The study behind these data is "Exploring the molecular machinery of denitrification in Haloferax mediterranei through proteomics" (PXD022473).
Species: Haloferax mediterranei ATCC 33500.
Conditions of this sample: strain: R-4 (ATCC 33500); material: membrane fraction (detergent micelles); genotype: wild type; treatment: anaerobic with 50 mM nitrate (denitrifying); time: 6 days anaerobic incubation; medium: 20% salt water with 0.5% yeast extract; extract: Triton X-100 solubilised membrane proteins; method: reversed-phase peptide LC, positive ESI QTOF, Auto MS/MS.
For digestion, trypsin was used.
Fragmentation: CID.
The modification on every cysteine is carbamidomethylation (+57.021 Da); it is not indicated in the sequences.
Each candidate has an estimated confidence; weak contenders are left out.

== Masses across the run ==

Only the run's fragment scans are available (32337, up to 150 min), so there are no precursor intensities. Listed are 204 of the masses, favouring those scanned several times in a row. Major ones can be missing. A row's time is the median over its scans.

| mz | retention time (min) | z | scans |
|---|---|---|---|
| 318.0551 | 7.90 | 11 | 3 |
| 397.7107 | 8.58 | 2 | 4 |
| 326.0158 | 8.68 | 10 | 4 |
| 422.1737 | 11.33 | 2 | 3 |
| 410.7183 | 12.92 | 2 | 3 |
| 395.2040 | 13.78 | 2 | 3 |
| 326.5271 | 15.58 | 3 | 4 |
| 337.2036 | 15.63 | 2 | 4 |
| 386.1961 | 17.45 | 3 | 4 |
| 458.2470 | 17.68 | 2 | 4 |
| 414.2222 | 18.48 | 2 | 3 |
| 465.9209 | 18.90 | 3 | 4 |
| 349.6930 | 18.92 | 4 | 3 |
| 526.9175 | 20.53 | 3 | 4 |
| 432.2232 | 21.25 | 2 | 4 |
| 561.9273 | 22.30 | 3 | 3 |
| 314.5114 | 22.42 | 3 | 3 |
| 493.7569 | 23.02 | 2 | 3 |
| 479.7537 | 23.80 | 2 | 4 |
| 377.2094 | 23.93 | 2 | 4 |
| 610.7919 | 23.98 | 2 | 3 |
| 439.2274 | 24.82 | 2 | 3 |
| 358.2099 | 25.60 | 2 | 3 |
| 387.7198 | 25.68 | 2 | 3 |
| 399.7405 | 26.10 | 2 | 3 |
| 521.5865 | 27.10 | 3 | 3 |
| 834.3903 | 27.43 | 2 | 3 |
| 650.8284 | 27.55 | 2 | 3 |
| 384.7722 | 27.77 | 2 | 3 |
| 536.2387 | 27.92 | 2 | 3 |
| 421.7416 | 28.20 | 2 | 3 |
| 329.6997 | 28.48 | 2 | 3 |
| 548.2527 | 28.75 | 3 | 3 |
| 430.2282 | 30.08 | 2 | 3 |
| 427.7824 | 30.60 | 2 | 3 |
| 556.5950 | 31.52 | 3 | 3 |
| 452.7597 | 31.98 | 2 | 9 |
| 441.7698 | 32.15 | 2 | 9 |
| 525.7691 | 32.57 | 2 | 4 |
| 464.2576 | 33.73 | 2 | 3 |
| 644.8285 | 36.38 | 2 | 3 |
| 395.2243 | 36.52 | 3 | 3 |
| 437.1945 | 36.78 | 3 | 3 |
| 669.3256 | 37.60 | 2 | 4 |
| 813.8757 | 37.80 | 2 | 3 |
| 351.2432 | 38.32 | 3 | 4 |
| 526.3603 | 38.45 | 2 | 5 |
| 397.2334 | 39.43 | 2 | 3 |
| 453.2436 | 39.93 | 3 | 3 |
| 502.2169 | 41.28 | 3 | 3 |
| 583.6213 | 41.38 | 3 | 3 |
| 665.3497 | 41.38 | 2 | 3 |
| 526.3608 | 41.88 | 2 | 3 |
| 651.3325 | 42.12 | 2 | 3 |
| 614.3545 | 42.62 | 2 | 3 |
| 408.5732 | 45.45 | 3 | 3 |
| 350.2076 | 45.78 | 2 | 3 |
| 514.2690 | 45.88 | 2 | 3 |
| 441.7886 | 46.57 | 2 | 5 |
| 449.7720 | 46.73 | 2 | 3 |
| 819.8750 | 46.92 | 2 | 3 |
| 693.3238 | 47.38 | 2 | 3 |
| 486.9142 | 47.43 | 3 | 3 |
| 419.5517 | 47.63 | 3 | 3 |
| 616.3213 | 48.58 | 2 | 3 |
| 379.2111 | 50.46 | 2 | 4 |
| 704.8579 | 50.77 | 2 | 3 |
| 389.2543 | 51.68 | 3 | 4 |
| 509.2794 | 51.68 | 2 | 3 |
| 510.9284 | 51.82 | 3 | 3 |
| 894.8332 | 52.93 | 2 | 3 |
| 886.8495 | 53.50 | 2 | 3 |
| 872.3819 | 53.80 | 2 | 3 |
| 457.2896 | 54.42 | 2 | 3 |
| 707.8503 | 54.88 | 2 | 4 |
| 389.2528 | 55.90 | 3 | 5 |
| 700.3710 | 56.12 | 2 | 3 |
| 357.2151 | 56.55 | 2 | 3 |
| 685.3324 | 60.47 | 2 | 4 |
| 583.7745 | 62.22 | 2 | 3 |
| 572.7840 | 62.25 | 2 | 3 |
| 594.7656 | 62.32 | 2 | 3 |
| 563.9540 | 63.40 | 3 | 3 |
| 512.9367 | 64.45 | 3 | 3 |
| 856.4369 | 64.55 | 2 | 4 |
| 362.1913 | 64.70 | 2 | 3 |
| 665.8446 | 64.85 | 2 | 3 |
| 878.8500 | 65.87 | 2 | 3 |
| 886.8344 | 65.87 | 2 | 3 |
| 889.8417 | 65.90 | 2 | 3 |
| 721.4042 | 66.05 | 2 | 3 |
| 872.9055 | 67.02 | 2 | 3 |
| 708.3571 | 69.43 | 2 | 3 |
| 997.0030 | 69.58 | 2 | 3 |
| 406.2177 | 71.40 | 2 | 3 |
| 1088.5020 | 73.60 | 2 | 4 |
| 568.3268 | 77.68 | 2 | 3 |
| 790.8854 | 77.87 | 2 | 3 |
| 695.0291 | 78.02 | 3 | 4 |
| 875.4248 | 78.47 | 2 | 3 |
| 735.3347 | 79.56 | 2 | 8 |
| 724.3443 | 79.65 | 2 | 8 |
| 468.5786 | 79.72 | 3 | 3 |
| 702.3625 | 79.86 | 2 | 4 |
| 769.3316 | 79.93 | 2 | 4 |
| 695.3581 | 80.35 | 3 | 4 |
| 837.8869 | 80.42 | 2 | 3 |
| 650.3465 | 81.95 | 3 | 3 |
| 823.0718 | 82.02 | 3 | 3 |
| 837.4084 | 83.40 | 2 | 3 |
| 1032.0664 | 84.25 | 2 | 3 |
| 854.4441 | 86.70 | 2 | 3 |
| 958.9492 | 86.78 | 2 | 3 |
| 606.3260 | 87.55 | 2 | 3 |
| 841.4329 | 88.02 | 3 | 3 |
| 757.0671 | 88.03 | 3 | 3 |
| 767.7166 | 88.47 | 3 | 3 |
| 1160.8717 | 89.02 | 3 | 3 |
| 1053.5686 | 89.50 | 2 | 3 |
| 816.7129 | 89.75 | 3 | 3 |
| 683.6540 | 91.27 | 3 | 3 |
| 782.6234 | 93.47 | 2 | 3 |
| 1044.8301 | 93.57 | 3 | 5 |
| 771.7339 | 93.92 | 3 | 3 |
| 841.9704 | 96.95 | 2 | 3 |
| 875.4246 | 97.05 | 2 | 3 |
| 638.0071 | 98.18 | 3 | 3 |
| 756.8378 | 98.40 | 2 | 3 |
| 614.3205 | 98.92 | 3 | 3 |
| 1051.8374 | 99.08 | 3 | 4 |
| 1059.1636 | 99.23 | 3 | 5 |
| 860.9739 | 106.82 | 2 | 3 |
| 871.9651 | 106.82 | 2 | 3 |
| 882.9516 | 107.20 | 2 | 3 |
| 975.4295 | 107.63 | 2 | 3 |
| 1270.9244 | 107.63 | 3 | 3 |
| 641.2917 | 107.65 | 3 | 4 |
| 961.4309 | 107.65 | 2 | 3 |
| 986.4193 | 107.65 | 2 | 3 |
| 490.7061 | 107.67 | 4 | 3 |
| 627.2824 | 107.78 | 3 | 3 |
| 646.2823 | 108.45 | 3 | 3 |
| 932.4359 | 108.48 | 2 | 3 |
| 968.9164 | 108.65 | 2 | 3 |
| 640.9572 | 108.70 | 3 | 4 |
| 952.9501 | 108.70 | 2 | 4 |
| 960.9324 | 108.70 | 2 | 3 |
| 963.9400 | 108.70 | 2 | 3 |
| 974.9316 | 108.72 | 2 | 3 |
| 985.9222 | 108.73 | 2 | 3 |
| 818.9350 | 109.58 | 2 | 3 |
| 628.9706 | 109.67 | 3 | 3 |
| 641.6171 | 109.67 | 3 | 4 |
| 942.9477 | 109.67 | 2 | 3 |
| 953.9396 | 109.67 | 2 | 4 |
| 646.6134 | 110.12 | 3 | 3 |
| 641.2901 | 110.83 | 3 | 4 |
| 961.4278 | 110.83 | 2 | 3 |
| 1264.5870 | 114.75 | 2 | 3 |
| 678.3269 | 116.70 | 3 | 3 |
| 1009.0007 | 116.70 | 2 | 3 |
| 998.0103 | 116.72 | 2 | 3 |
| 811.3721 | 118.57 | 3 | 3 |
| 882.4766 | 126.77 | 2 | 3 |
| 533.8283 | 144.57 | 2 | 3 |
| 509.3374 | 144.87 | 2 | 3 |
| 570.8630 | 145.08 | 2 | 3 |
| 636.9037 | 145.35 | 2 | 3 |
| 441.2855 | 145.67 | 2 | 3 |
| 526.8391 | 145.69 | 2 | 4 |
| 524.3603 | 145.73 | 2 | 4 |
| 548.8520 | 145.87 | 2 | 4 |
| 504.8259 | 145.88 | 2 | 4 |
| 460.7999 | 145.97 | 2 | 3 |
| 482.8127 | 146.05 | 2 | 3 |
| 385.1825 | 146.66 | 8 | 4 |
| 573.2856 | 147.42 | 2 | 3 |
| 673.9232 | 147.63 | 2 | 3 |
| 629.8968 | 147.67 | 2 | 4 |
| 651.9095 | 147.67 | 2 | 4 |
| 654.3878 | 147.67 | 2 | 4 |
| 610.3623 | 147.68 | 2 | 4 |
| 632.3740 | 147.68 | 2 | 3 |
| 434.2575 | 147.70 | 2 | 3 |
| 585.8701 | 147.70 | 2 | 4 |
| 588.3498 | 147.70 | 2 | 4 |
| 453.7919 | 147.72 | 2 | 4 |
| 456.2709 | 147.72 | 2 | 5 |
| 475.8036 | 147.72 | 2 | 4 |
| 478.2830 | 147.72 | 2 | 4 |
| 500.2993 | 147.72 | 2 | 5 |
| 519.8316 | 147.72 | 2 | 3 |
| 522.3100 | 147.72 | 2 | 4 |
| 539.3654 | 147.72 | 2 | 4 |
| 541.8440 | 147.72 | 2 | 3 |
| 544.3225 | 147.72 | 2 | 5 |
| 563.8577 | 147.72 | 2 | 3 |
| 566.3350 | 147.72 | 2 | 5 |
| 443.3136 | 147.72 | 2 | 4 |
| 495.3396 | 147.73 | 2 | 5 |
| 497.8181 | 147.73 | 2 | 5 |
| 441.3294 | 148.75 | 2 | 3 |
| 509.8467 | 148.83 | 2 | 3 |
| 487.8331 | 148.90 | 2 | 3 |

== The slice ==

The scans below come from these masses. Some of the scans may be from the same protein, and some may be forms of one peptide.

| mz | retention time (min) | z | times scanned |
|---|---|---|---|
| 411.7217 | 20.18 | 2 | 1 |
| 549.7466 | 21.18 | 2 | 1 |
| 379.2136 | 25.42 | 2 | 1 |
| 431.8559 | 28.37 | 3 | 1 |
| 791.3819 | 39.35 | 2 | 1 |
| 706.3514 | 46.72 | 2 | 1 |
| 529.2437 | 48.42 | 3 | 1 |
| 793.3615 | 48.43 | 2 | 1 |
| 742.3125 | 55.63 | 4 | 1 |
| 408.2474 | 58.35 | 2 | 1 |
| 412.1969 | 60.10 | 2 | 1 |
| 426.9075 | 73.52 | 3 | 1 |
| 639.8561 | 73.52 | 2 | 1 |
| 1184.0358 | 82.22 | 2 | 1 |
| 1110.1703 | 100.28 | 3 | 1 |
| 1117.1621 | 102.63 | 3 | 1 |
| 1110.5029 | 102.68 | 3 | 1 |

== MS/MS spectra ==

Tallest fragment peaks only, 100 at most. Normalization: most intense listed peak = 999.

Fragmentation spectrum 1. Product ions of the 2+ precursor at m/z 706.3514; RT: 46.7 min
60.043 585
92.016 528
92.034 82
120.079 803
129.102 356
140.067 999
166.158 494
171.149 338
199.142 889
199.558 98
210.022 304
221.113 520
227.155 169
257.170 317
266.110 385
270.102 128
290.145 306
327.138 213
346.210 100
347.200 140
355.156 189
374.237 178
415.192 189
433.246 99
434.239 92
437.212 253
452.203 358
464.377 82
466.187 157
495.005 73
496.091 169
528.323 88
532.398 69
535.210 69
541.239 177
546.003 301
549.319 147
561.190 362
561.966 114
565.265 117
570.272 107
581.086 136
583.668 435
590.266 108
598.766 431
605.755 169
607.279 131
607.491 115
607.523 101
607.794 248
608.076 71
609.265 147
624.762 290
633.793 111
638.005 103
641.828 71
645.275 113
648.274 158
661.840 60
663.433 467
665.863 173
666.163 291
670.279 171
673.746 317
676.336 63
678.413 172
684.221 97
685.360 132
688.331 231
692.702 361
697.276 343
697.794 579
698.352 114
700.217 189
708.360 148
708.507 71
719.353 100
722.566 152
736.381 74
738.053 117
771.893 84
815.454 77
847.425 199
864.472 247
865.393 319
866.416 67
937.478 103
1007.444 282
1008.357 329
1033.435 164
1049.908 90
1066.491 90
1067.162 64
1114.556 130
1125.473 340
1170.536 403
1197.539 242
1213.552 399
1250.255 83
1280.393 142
Candidate sequences: {"VVFSNEK[Carbamyl]QFDR": "90%"}
Fragment annotation:
* 60.043 = S immonium
* 120.079 = F immonium
* 171.149 = a2
* 199.142 = b2
* 290.145 = y2
* 346.210 = b3
* 433.246 = b4
* 437.212 = y3
* 565.265 = y4
* 598.766 = y9-NH3++
* 607.279 = y9++
* 676.336 = b6
* 719.353 = y5-NH3
* 736.381 = y5
* 847.425 = b7
* 1066.491 = y8
* 1213.552 = y9

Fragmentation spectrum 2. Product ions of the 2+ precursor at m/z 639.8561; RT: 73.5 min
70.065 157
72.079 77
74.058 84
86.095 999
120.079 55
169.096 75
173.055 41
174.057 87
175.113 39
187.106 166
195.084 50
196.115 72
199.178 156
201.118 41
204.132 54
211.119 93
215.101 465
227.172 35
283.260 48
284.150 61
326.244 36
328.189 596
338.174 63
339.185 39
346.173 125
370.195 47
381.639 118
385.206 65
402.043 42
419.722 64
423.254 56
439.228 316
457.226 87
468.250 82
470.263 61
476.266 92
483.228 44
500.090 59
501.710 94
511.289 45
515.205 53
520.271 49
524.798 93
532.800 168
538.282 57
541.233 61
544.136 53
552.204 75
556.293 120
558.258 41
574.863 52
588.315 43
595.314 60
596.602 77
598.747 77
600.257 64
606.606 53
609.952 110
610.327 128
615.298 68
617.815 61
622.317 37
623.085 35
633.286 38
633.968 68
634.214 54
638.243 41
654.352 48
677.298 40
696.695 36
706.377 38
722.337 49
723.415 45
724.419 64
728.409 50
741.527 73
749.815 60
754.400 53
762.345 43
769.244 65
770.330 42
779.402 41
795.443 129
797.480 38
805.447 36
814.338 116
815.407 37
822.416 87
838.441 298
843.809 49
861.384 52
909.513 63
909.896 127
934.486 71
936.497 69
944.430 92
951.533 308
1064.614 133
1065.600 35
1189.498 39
Candidate sequences: {"DVILDLK[Carbamyl]TYR": "85%"}
Fragment annotation:
* 72.079 = V immonium
* 86.095 = L/I immonium
* 187.106 = a2
* 215.101 = b2
* 326.244 = internal VIL
* 328.189 = b3
* 419.722 = y6++
* 423.254 = b4-H2O
* 439.228 = y3
* 476.266 = y7++
* 532.800 = y8++
* 538.282 = b5-H2O
* 556.293 = b5
* 610.327 = y4
* 706.377 = y5-NH3
* 723.415 = y5
* 838.441 = y6
* 934.486 = y7-NH3
* 951.533 = y7
* 1064.614 = y8

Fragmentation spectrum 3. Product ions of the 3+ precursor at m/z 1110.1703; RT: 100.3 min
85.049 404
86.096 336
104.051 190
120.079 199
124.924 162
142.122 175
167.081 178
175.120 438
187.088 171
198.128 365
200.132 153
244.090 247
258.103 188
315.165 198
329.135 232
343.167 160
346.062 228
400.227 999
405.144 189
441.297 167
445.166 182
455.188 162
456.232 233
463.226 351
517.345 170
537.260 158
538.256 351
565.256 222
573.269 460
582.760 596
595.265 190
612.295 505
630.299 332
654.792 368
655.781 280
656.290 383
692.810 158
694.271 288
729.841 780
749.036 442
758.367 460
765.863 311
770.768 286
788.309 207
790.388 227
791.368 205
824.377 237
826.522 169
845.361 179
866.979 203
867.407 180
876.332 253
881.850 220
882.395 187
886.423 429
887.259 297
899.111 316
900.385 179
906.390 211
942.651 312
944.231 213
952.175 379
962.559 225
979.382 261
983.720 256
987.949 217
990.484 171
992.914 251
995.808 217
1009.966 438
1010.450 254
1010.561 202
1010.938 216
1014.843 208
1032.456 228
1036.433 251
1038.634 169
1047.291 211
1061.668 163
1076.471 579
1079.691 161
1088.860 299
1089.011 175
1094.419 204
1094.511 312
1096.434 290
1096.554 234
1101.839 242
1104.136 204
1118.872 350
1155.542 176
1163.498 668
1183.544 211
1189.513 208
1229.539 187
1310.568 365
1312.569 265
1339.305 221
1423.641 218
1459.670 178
Candidate sequences: {"LTETGQQQESVQEAMMNIFSN[Deamidated]GNAFGDPQR": "30%", "LTETGQQQESVQEAMMNIFSNGN[Deamidated]AFGDPQR": "5%"}
These differ only in where the modification sits.
Fragment annotation for the leading candidate:
* 86.096 = L/I immonium
* 104.051 = M immonium
* 120.079 = F immonium
* 175.120 = y1
* 315.165 = internal SVQ
* 400.227 = y3
* 612.295 = b6-H2O
* 630.299 = b6
* 655.781 = y12++
* 758.367 = b7
* 790.388 = y7
* 886.423 = b8
* 900.385 = y16++
* 1076.471 = y10
* 1104.136 = prec-H2O+++
* 1163.498 = y11
* 1183.544 = b11-H2O
* 1310.568 = y12
* 1312.569 = b12-NH3
* 1423.641 = y13

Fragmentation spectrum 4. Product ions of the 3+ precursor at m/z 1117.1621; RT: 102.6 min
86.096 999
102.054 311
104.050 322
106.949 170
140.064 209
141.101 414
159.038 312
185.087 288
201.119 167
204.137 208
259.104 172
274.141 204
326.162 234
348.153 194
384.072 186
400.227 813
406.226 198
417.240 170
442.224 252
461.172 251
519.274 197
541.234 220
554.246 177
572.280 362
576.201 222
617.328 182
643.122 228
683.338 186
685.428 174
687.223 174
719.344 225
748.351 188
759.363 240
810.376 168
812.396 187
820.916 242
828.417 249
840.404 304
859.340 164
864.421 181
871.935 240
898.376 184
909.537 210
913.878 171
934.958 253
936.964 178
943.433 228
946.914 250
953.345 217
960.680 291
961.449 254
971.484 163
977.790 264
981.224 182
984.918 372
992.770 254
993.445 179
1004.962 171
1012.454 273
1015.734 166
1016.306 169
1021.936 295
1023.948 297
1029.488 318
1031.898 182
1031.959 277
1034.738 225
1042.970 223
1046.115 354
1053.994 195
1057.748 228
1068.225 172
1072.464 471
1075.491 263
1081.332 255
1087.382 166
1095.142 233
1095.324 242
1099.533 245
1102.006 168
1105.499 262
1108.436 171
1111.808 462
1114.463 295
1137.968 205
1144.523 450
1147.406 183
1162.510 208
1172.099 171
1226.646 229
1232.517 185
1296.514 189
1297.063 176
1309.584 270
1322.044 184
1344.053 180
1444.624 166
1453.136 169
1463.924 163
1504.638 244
Candidate sequences: {"LTETGQQQESVQEAMMNIFSNGNAFGDPQR + a sodium ion in place of a proton (+21.982 Da) (site open)": "40%"}
Fragment annotation:
* 86.096 = L/I immonium
* 102.054 = E immonium
* 104.050 = M immonium
* 259.104 = internal SNG
* 400.227 = y3
* 572.280 = y5
* 719.344 = y6
* 943.433 = y9-H2O
* 961.449 = y9
* 1075.491 = y10
* 1144.523 = y11-H2O
* 1162.510 = y11
* 1232.517 = y22++
* 1309.584 = y12
* 1444.624 = y26-NH3++
* 1453.136 = y26++

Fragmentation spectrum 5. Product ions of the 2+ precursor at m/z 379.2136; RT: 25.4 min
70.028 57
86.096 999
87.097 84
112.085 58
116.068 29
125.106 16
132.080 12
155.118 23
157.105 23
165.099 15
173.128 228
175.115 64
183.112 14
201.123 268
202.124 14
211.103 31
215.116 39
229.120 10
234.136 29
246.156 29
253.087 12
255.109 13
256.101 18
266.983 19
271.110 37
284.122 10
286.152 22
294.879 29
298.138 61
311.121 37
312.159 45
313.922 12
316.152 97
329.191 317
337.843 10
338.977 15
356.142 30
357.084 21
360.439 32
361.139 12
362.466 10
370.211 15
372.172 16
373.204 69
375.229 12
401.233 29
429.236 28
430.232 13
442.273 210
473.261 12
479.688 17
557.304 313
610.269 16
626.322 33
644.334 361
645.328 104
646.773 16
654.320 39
Candidate sequences: {"LSDLPGR": "98%"}
Fragment annotation:
* 86.096 = L/I immonium
* 87.097 = L/I immonium M+1
* 173.128 = a2
* 183.112 = b2-H2O
* 201.123 = b2
* 202.124 = b2 M+1
* 215.116 = y2-NH3
* 229.120 = internal DL
* 298.138 = b3-H2O
* 316.152 = b3
* 329.191 = y3
* 370.211 = prec-H2O++
* 429.236 = b4
* 442.273 = y4
* 557.304 = y5
* 626.322 = y6-H2O
* 644.334 = y6

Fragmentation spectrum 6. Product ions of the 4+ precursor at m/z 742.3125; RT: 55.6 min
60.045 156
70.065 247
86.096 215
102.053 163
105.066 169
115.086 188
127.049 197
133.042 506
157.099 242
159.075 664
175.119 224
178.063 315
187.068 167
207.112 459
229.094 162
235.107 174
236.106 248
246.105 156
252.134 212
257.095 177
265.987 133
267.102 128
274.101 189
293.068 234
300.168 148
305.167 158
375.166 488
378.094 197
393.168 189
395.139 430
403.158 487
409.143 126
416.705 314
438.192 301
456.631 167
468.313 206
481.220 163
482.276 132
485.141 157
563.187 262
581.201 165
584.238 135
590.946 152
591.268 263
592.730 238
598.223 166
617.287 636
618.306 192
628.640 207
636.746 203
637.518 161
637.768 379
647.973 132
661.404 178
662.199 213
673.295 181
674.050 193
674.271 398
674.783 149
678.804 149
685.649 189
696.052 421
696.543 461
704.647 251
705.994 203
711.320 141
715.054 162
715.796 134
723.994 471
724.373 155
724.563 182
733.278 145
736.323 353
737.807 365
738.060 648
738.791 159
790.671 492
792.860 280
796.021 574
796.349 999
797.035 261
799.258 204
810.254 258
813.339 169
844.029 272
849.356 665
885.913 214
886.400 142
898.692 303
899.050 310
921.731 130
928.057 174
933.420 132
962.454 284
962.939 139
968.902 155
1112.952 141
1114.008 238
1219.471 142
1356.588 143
Candidate sequences: {"ADSFCCGGGGGGLWLDHEEESKPSEER": "99%"}
Fragment annotation:
* 60.045 = S immonium
* 70.065 = P immonium
* 86.096 = L/I immonium
* 102.053 = E immonium
* 133.042 = C(cam) immonium
* 159.075 = a2
* 175.119 = y1
* 187.068 = b2
* 229.094 = internal GGGG
* 246.105 = a3
* 274.101 = b3
* 395.139 = internal SFC
* 403.158 = b4-H2O
* 416.705 = y7++
* 563.187 = b5-H2O
* 581.201 = b5
* 590.946 = y14+++
* 617.287 = y5
* 628.640 = y15+++
* 678.804 = y11++
* 685.649 = y18+++
* 704.647 = y19+++
* 736.323 = y12++
* 737.807 = prec-H2O++++
* 738.060 = prec-NH3++++
* 792.860 = y13++
* 796.021 = y22+++
* 796.349 = y22+++ M+1
* 849.356 = y23+++
* 885.913 = y14++
* 933.420 = y15-H2O++
* 962.454 = y16-NH3++
* 1356.588 = y11

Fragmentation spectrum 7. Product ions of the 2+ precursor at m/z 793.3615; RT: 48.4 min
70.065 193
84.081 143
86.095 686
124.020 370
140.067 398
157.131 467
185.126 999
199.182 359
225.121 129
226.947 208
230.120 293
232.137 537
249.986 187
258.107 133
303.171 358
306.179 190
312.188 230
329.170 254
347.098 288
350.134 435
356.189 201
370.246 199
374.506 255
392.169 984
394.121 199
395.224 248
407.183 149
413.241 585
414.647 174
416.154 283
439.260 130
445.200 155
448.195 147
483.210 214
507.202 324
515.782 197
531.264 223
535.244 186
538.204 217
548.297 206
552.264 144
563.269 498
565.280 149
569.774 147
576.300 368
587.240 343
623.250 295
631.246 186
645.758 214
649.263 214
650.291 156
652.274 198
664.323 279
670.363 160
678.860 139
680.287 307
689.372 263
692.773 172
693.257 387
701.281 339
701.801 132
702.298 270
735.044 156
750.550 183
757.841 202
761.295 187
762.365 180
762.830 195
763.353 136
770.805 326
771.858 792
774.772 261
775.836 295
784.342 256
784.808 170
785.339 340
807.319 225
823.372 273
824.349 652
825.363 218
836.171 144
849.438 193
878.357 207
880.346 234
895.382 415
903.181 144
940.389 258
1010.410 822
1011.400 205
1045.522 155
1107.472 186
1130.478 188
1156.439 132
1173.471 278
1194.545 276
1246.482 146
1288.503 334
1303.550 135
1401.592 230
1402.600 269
Candidate sequences: {"ALLDYDACTK[Carbamyl]CGR": "90%"}
Fragment annotation:
* 86.095 = L/I immonium
* 157.131 = a2
* 185.126 = b2
* 232.137 = y2
* 347.098 = internal DAC
* 350.134 = internal YDA
* 392.169 = y3
* 394.121 = internal DYD
* 395.224 = b4-H2O
* 413.241 = b4
* 448.195 = y7++
* 563.269 = y4
* 576.300 = b5
* 587.240 = y9++
* 664.323 = y5
* 692.773 = y11-NH3++
* 757.841 = y12++
* 762.365 = b7
* 784.342 = prec-H2O++
* 807.319 = y6-NH3
* 824.349 = y6
* 878.357 = y7-NH3
* 895.382 = y7
* 1010.410 = y8
* 1156.439 = y9-NH3
* 1173.471 = y9
* 1194.545 = b10
* 1288.503 = y10
* 1401.592 = y11
* 1402.600 = y11 M+1

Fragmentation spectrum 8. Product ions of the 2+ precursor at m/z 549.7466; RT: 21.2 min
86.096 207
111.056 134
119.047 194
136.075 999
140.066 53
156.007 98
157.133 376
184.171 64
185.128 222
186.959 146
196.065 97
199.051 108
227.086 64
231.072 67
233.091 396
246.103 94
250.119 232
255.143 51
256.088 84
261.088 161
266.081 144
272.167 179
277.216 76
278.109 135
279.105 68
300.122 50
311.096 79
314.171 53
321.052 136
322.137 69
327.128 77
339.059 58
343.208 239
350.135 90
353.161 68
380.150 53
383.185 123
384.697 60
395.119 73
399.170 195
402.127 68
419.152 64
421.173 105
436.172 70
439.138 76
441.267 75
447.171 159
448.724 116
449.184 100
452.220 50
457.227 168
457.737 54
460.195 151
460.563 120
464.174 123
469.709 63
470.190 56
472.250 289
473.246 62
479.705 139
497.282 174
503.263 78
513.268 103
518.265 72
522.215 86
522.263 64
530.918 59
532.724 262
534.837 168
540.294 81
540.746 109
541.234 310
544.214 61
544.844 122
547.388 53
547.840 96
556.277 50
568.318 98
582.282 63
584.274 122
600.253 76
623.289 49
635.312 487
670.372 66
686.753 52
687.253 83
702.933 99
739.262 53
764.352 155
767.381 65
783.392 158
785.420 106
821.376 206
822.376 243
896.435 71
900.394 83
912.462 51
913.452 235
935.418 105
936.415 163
Candidate sequences: {"YNGEYEAPR": "99%"}
Fragment annotation:
* 136.075 = Y immonium
* 250.119 = a2
* 255.143 = y2-NH3
* 261.088 = b2-NH3
* 272.167 = y2
* 278.109 = b2
* 343.208 = y3
* 350.135 = internal GEY
* 464.174 = b4
* 472.250 = y4
* 541.234 = prec-NH3++
* 635.312 = y5
* 739.262 = b6-NH3
* 764.352 = y6
* 821.376 = y7
* 935.418 = y8

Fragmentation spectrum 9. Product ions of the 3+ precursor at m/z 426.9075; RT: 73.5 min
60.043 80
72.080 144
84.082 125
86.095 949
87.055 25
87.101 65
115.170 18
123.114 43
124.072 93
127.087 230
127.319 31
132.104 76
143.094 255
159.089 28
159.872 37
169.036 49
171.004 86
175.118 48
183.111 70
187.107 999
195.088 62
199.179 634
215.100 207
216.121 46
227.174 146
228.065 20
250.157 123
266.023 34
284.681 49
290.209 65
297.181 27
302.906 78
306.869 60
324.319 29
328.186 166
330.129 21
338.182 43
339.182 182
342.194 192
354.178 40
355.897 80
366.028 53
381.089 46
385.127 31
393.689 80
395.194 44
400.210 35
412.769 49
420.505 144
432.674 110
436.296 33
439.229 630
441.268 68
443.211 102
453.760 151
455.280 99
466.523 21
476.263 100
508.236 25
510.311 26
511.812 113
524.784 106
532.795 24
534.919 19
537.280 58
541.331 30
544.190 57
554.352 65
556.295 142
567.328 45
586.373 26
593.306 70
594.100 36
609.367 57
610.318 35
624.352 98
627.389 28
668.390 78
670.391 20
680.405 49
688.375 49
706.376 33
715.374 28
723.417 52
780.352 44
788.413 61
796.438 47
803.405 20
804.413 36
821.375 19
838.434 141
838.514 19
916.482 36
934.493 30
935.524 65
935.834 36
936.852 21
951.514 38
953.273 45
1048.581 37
Same neutral mass as scan 2, at another charge and at about the same time. Recurring here: that scan's b3, b5, y3, y4, y5, y6, y7 and y7++.
Candidate sequences: {"DVILDLK[Carbamyl]TYR": "90%"}
Fragment annotation:
* 72.080 = V immonium
* 86.095 = L/I immonium
* 175.118 = y1
* 187.107 = a2
* 199.179 = internal IL-CO
* 215.100 = b2
* 227.174 = internal IL
* 328.186 = b3
* 338.182 = y2
* 439.229 = y3
* 441.268 = b4
* 476.263 = y7++
* 556.295 = b5
* 593.306 = y4-NH3
* 610.318 = y4
* 706.376 = y5-NH3
* 723.417 = y5
* 838.434 = y6
* 934.493 = y7-NH3
* 951.514 = y7

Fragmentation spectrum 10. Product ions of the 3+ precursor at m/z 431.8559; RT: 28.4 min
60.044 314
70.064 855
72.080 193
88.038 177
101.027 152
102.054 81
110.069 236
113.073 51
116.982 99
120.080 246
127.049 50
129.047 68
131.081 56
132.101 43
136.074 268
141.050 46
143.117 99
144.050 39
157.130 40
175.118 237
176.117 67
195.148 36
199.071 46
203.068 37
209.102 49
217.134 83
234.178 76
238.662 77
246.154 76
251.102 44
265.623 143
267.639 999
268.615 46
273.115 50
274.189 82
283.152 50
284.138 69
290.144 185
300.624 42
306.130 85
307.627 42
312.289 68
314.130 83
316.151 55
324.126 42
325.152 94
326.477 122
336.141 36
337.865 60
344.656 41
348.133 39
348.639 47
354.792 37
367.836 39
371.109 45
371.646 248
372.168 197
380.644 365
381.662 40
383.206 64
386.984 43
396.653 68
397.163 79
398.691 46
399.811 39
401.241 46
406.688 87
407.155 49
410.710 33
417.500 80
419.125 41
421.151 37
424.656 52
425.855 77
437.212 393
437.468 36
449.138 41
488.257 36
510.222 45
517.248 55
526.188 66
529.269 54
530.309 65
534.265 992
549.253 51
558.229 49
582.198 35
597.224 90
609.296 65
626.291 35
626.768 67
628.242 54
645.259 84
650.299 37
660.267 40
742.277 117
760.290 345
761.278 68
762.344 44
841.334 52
Candidate sequences: {"YAHGESDPFDR": "99%"}
Fragment annotation:
* 60.044 = S immonium
* 70.064 = P immonium
* 88.038 = D immonium
* 102.054 = E immonium
* 110.069 = H immonium
* 120.080 = F immonium
* 136.074 = Y immonium
* 175.118 = y1
* 209.102 = internal AH
* 267.639 = y4++
* 273.115 = y2-NH3
* 290.144 = y2
* 314.130 = b6-H2O++
* 316.151 = y5-H2O++
* 325.152 = y5++
* 371.646 = b7-H2O++
* 372.168 = b3
* 380.644 = b7++
* 425.855 = prec-H2O+++
* 437.212 = y3
* 517.248 = y4-NH3
* 534.265 = y4
* 558.229 = b5
* 645.259 = b6
* 742.277 = b7-H2O
* 760.290 = b7

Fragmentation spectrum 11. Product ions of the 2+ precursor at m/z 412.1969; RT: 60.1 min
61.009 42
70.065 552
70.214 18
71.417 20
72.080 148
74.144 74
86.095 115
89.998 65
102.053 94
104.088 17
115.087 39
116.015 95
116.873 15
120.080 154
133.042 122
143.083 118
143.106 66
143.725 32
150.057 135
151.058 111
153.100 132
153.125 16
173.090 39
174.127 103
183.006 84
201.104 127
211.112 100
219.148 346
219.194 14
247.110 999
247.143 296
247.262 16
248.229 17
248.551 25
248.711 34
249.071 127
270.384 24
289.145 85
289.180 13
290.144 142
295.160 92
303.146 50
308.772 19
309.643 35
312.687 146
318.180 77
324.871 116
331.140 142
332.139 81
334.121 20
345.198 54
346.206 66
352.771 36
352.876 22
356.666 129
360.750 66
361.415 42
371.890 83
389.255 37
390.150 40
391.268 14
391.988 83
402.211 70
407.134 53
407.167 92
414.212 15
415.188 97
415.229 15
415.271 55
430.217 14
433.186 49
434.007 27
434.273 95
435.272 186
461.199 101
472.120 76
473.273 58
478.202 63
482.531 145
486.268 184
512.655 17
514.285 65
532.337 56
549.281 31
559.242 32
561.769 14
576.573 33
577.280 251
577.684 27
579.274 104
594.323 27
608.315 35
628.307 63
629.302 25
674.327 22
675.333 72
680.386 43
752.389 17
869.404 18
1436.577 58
Candidate sequences: {"FVVACPM": "90%"}
Fragment annotation:
* 70.065 = P immonium
* 72.080 = V immonium
* 120.080 = F immonium
* 133.042 = C(cam) immonium
* 150.057 = y1
* 219.148 = a2
* 247.110 = y2
* 247.143 = b2
* 331.140 = internal VAC
* 346.206 = b3
* 407.134 = y3
* 549.281 = a5
* 577.280 = b5
* 674.327 = b6

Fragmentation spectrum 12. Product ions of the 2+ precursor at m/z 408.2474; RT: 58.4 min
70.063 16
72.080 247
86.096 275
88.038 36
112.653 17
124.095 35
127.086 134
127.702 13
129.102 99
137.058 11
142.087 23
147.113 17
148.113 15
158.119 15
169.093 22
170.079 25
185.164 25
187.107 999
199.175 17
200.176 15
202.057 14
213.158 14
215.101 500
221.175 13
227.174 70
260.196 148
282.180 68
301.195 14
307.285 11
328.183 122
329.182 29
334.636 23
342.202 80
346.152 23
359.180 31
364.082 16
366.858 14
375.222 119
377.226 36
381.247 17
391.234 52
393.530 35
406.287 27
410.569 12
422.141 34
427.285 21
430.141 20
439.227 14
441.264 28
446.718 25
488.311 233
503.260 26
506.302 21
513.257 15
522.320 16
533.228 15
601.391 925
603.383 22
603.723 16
Compared with scan 2, the neutral mass is about 463.22 Da lighter. The peaks in common include that scan's b2 and b3. Shifted by that mass: that scan's y4 to 147.113 (y1 here), y5 to 260.196 (y2 here), y6 to 375.222 (y3 here), y7 to 488.311 (y4 here), y8 to 601.391 (y5 here).
Candidate sequences: {"DVILDLK": "95%"}
Fragment annotation:
* 72.080 = V immonium
* 86.096 = L/I immonium
* 88.038 = a1
* 129.102 = y1-H2O
* 147.113 = y1
* 185.164 = internal VI-CO
* 187.107 = a2
* 213.158 = internal VI
* 215.101 = b2
* 227.174 = internal IL
* 260.196 = y2
* 301.195 = y5++
* 328.183 = b3
* 342.202 = internal ILD
* 375.222 = y3
* 441.264 = b4
* 488.311 = y4
* 601.391 = y5

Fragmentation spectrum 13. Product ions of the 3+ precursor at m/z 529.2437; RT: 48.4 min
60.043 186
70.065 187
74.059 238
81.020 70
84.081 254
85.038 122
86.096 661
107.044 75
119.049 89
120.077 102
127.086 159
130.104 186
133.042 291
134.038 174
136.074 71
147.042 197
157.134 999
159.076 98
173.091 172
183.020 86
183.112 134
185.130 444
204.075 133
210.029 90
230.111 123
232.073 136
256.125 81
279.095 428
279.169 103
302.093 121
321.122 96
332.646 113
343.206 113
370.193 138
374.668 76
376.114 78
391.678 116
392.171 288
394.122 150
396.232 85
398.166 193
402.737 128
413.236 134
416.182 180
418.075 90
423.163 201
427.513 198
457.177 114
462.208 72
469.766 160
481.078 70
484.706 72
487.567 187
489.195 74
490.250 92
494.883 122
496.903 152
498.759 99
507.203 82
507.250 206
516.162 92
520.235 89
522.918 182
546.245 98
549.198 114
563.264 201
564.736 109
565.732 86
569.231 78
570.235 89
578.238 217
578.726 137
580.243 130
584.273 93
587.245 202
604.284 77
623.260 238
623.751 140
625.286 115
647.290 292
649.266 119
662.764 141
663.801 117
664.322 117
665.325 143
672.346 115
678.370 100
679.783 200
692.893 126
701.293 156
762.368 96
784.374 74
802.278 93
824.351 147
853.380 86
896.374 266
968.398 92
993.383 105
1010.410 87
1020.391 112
Same neutral mass as scan 7, in a different charge state and at about the same time. Recurring here: scan 7's b4, b7, y3, y4, y5, y6, y8 and y9++.
Candidate sequences: {"ALLDYDACTK[Carbamyl]CGR": "90%"}
Fragment annotation:
* 74.059 = T immonium
* 86.096 = L/I immonium
* 133.042 = C(cam) immonium
* 136.074 = Y immonium
* 157.134 = a2
* 185.130 = b2
* 392.171 = y3
* 394.122 = internal DYD
* 413.236 = b4
* 546.245 = y4-NH3
* 563.264 = y4
* 578.238 = y9-H2O++
* 578.726 = y9-NH3++
* 587.245 = y9++
* 647.290 = y5-NH3
* 664.322 = y5
* 701.293 = y11++
* 762.368 = b7
* 824.351 = y6
* 993.383 = y8-NH3
* 1010.410 = y8

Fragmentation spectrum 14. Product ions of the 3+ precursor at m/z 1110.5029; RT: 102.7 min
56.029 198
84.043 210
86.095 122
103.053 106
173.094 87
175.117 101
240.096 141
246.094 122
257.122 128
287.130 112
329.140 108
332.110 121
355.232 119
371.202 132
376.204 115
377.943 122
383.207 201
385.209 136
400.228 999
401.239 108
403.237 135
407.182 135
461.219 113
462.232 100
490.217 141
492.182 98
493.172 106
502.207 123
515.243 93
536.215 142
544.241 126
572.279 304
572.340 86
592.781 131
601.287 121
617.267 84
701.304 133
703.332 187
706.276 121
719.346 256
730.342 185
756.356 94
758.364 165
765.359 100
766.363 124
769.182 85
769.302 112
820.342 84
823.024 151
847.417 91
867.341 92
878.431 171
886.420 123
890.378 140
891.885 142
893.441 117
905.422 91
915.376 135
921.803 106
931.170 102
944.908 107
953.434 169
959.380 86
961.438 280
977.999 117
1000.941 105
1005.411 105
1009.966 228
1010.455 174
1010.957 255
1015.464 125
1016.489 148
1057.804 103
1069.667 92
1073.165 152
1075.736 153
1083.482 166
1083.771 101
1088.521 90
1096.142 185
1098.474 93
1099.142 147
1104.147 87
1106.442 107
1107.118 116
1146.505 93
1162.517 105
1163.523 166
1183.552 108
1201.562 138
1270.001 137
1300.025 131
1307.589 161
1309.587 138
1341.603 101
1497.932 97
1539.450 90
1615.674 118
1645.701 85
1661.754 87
Candidate sequences: {"LTETGQQQESVQEAMMN[Deamidated]IFSNGNAFGDPQR at M+1": "60%", "LTETGQQQESVQEAMMNIFSNGNAFGDPQR at M+2": "25%", "LTETGQQQESVQ[Deamidated]EAMMNIFSNGNAFGDPQR at M+1": "5%"}
The 1 Da shift has two readings: isotope or deamidation.
Fragment annotation for the leading candidate:
* 84.043 = E-H2O immonium
* 86.095 = L/I immonium
* 175.117 = y1
* 400.228 = y3
* 462.232 = internal IFSN
* 572.279 = y5
* 719.346 = y6
* 758.364 = b7
* 886.420 = b8
* 891.885 = y16-NH3++
* 961.438 = y9
* 1015.464 = b9
* 1104.147 = prec-H2O+++
* 1162.517 = y11
* 1163.523 = y11 M+1
* 1183.552 = b11-H2O
* 1201.562 = b11
* 1309.587 = y12

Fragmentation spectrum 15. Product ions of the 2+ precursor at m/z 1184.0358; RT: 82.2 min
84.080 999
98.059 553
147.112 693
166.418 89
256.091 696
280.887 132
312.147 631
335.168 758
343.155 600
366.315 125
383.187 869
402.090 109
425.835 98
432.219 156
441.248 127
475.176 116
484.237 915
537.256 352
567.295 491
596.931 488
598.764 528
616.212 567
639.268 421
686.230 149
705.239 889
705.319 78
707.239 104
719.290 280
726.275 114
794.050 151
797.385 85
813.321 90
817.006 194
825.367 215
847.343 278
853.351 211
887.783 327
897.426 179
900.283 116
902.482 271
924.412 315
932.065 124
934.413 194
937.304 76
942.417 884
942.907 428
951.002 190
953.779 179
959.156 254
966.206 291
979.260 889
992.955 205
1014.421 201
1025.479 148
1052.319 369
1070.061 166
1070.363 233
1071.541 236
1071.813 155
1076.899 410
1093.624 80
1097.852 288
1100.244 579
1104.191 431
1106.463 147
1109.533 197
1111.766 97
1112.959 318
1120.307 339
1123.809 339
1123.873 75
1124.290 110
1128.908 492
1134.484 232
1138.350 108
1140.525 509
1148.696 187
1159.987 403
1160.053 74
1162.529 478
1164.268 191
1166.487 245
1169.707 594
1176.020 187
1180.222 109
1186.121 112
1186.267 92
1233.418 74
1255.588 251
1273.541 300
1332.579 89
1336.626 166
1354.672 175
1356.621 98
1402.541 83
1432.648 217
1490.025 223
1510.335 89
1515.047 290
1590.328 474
Candidate sequences: {"VPADTPPDEIGYVSEDDFSWK": "90%"}
Fragment annotation:
* 84.080 = K-NH3 immonium
* 147.112 = y1
* 383.187 = b4
* 484.237 = b5
* 567.295 = y4
* 942.417 = y16++
* 992.955 = y17++
* 1134.484 = y20++
* 1255.588 = b12
* 1332.579 = y11
* 1336.626 = b13-H2O
* 1354.672 = b13

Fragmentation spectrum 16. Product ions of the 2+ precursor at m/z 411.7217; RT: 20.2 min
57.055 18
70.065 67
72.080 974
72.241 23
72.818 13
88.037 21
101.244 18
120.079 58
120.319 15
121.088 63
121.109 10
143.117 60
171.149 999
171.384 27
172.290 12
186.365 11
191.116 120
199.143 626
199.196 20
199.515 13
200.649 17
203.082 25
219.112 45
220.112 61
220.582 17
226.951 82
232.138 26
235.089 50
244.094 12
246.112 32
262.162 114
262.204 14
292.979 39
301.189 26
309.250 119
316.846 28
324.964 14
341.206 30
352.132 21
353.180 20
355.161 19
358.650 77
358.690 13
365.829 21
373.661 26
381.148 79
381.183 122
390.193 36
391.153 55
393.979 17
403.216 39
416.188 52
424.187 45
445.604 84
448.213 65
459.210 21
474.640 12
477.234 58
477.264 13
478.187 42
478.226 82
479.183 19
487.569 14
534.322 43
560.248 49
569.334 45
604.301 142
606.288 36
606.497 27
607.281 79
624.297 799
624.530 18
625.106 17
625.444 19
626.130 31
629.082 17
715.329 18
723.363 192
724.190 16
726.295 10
Relative to scan 1, the neutral mass is about 589.26 Da lighter. The peaks in common include that scan's b2. Shifted by that mass: that scan's y8 to 477.234 (y4 here), y9 to 624.297 (y5 here).
Candidate sequences: {"VVFSNEK": "90%"}
Fragment annotation:
* 72.080 = V immonium
* 120.079 = F immonium
* 171.149 = a2
* 199.143 = b2
* 244.094 = internal NE
* 353.180 = y6-H2O++
* 390.193 = y3
* 477.234 = y4
* 606.288 = y5-H2O
* 624.297 = y5
* 723.363 = y6

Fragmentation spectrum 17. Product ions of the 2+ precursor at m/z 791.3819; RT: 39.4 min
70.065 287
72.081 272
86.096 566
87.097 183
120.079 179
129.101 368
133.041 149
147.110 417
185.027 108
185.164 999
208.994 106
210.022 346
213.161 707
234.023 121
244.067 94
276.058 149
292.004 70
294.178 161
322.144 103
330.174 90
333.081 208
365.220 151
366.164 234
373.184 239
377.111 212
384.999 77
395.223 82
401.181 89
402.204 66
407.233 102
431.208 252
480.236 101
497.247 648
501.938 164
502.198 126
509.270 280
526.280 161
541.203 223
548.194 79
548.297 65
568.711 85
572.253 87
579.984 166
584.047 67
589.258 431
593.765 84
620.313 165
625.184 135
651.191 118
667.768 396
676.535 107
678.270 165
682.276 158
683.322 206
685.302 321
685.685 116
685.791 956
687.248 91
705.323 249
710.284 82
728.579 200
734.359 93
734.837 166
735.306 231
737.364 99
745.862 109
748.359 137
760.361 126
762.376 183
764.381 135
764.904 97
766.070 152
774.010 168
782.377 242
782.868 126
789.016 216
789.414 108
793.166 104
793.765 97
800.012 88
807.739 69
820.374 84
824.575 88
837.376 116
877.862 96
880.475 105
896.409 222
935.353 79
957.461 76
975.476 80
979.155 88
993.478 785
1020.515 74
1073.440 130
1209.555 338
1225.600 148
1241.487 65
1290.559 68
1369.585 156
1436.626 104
Candidate sequences: {"IVCTDPHSYNTFK": "90%"}
Fragment annotation:
* 70.065 = P immonium
* 72.081 = V immonium
* 86.096 = L/I immonium
* 120.079 = F immonium
* 129.101 = y1-H2O
* 147.110 = y1
* 185.164 = a2
* 213.161 = b2
* 294.178 = y2
* 373.184 = b3
* 377.111 = internal CTD
* 395.223 = y3
* 497.247 = y8++
* 509.270 = y4
* 589.258 = b5
* 685.302 = y11++
* 734.837 = y12++
* 782.377 = prec-H2O++
* 782.868 = prec-NH3++
* 896.409 = y7
* 975.476 = y8-H2O
* 993.478 = y8
* 1209.555 = y10
* 1369.585 = y11

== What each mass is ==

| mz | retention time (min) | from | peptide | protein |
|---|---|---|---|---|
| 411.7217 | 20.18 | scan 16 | VVFSNEK | hdrD |
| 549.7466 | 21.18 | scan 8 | YNGEYEAPR | hdrD |
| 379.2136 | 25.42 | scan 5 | LSDLPGR | hdrD |
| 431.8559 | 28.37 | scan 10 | YAHGESDPFDR | hdrD |
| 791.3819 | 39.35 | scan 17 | IVCTDPHSYNTFK | hdrD |
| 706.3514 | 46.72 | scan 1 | VVFSNEK[Carbamyl]QFDR | hdrD |
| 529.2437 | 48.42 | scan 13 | ALLDYDACTK[Carbamyl]CGR | hdrD |
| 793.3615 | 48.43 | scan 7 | ALLDYDACTK[Carbamyl]CGR | hdrD |
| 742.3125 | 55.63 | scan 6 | ADSFCCGGGGGGLWLDHEEESKPSEER | hdrD |
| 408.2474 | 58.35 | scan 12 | DVILDLK | hdrD |
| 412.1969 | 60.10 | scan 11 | FVVACPM | hdrD |
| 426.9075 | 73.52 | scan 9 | DVILDLK[Carbamyl]TYR | hdrD |
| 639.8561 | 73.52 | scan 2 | DVILDLK[Carbamyl]TYR | hdrD |
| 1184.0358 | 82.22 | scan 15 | VPADTPPDEIGYVSEDDFSWK | hdrD |
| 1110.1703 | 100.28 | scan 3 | LTETGQQQESVQEAMMNIFSN[Deamidated]GNAFGDPQR (only a guess) | hdrD, if the peptide is right |
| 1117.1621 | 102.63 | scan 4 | LTETGQQQESVQEAMMNIFSNGNAFGDPQR with a sodium ion in place of a proton (+21.982 Da) (unlocalised) (only a guess) | hdrD, if the peptide is right |
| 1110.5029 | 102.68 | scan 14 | LTETGQQQESVQEAMMN[Deamidated]IFSNGNAFGDPQR at M+1 (uncertain) | hdrD |

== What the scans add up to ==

- Scans 1, 2, 5, 6, 7, 8, 9, 10, 11, 12, 13, 14, 15, 16 and 17: 13 peptides of 4Fe-4S dicluster domain-containing protein (hdrD, I3R150). These scans cover residues 47-64, 71-81, 274-307, 325-334, 390-419, 516-528, 581-589, 607-633 and 650-656 of its 704 residues. Scans 3 and 4 may belong here too.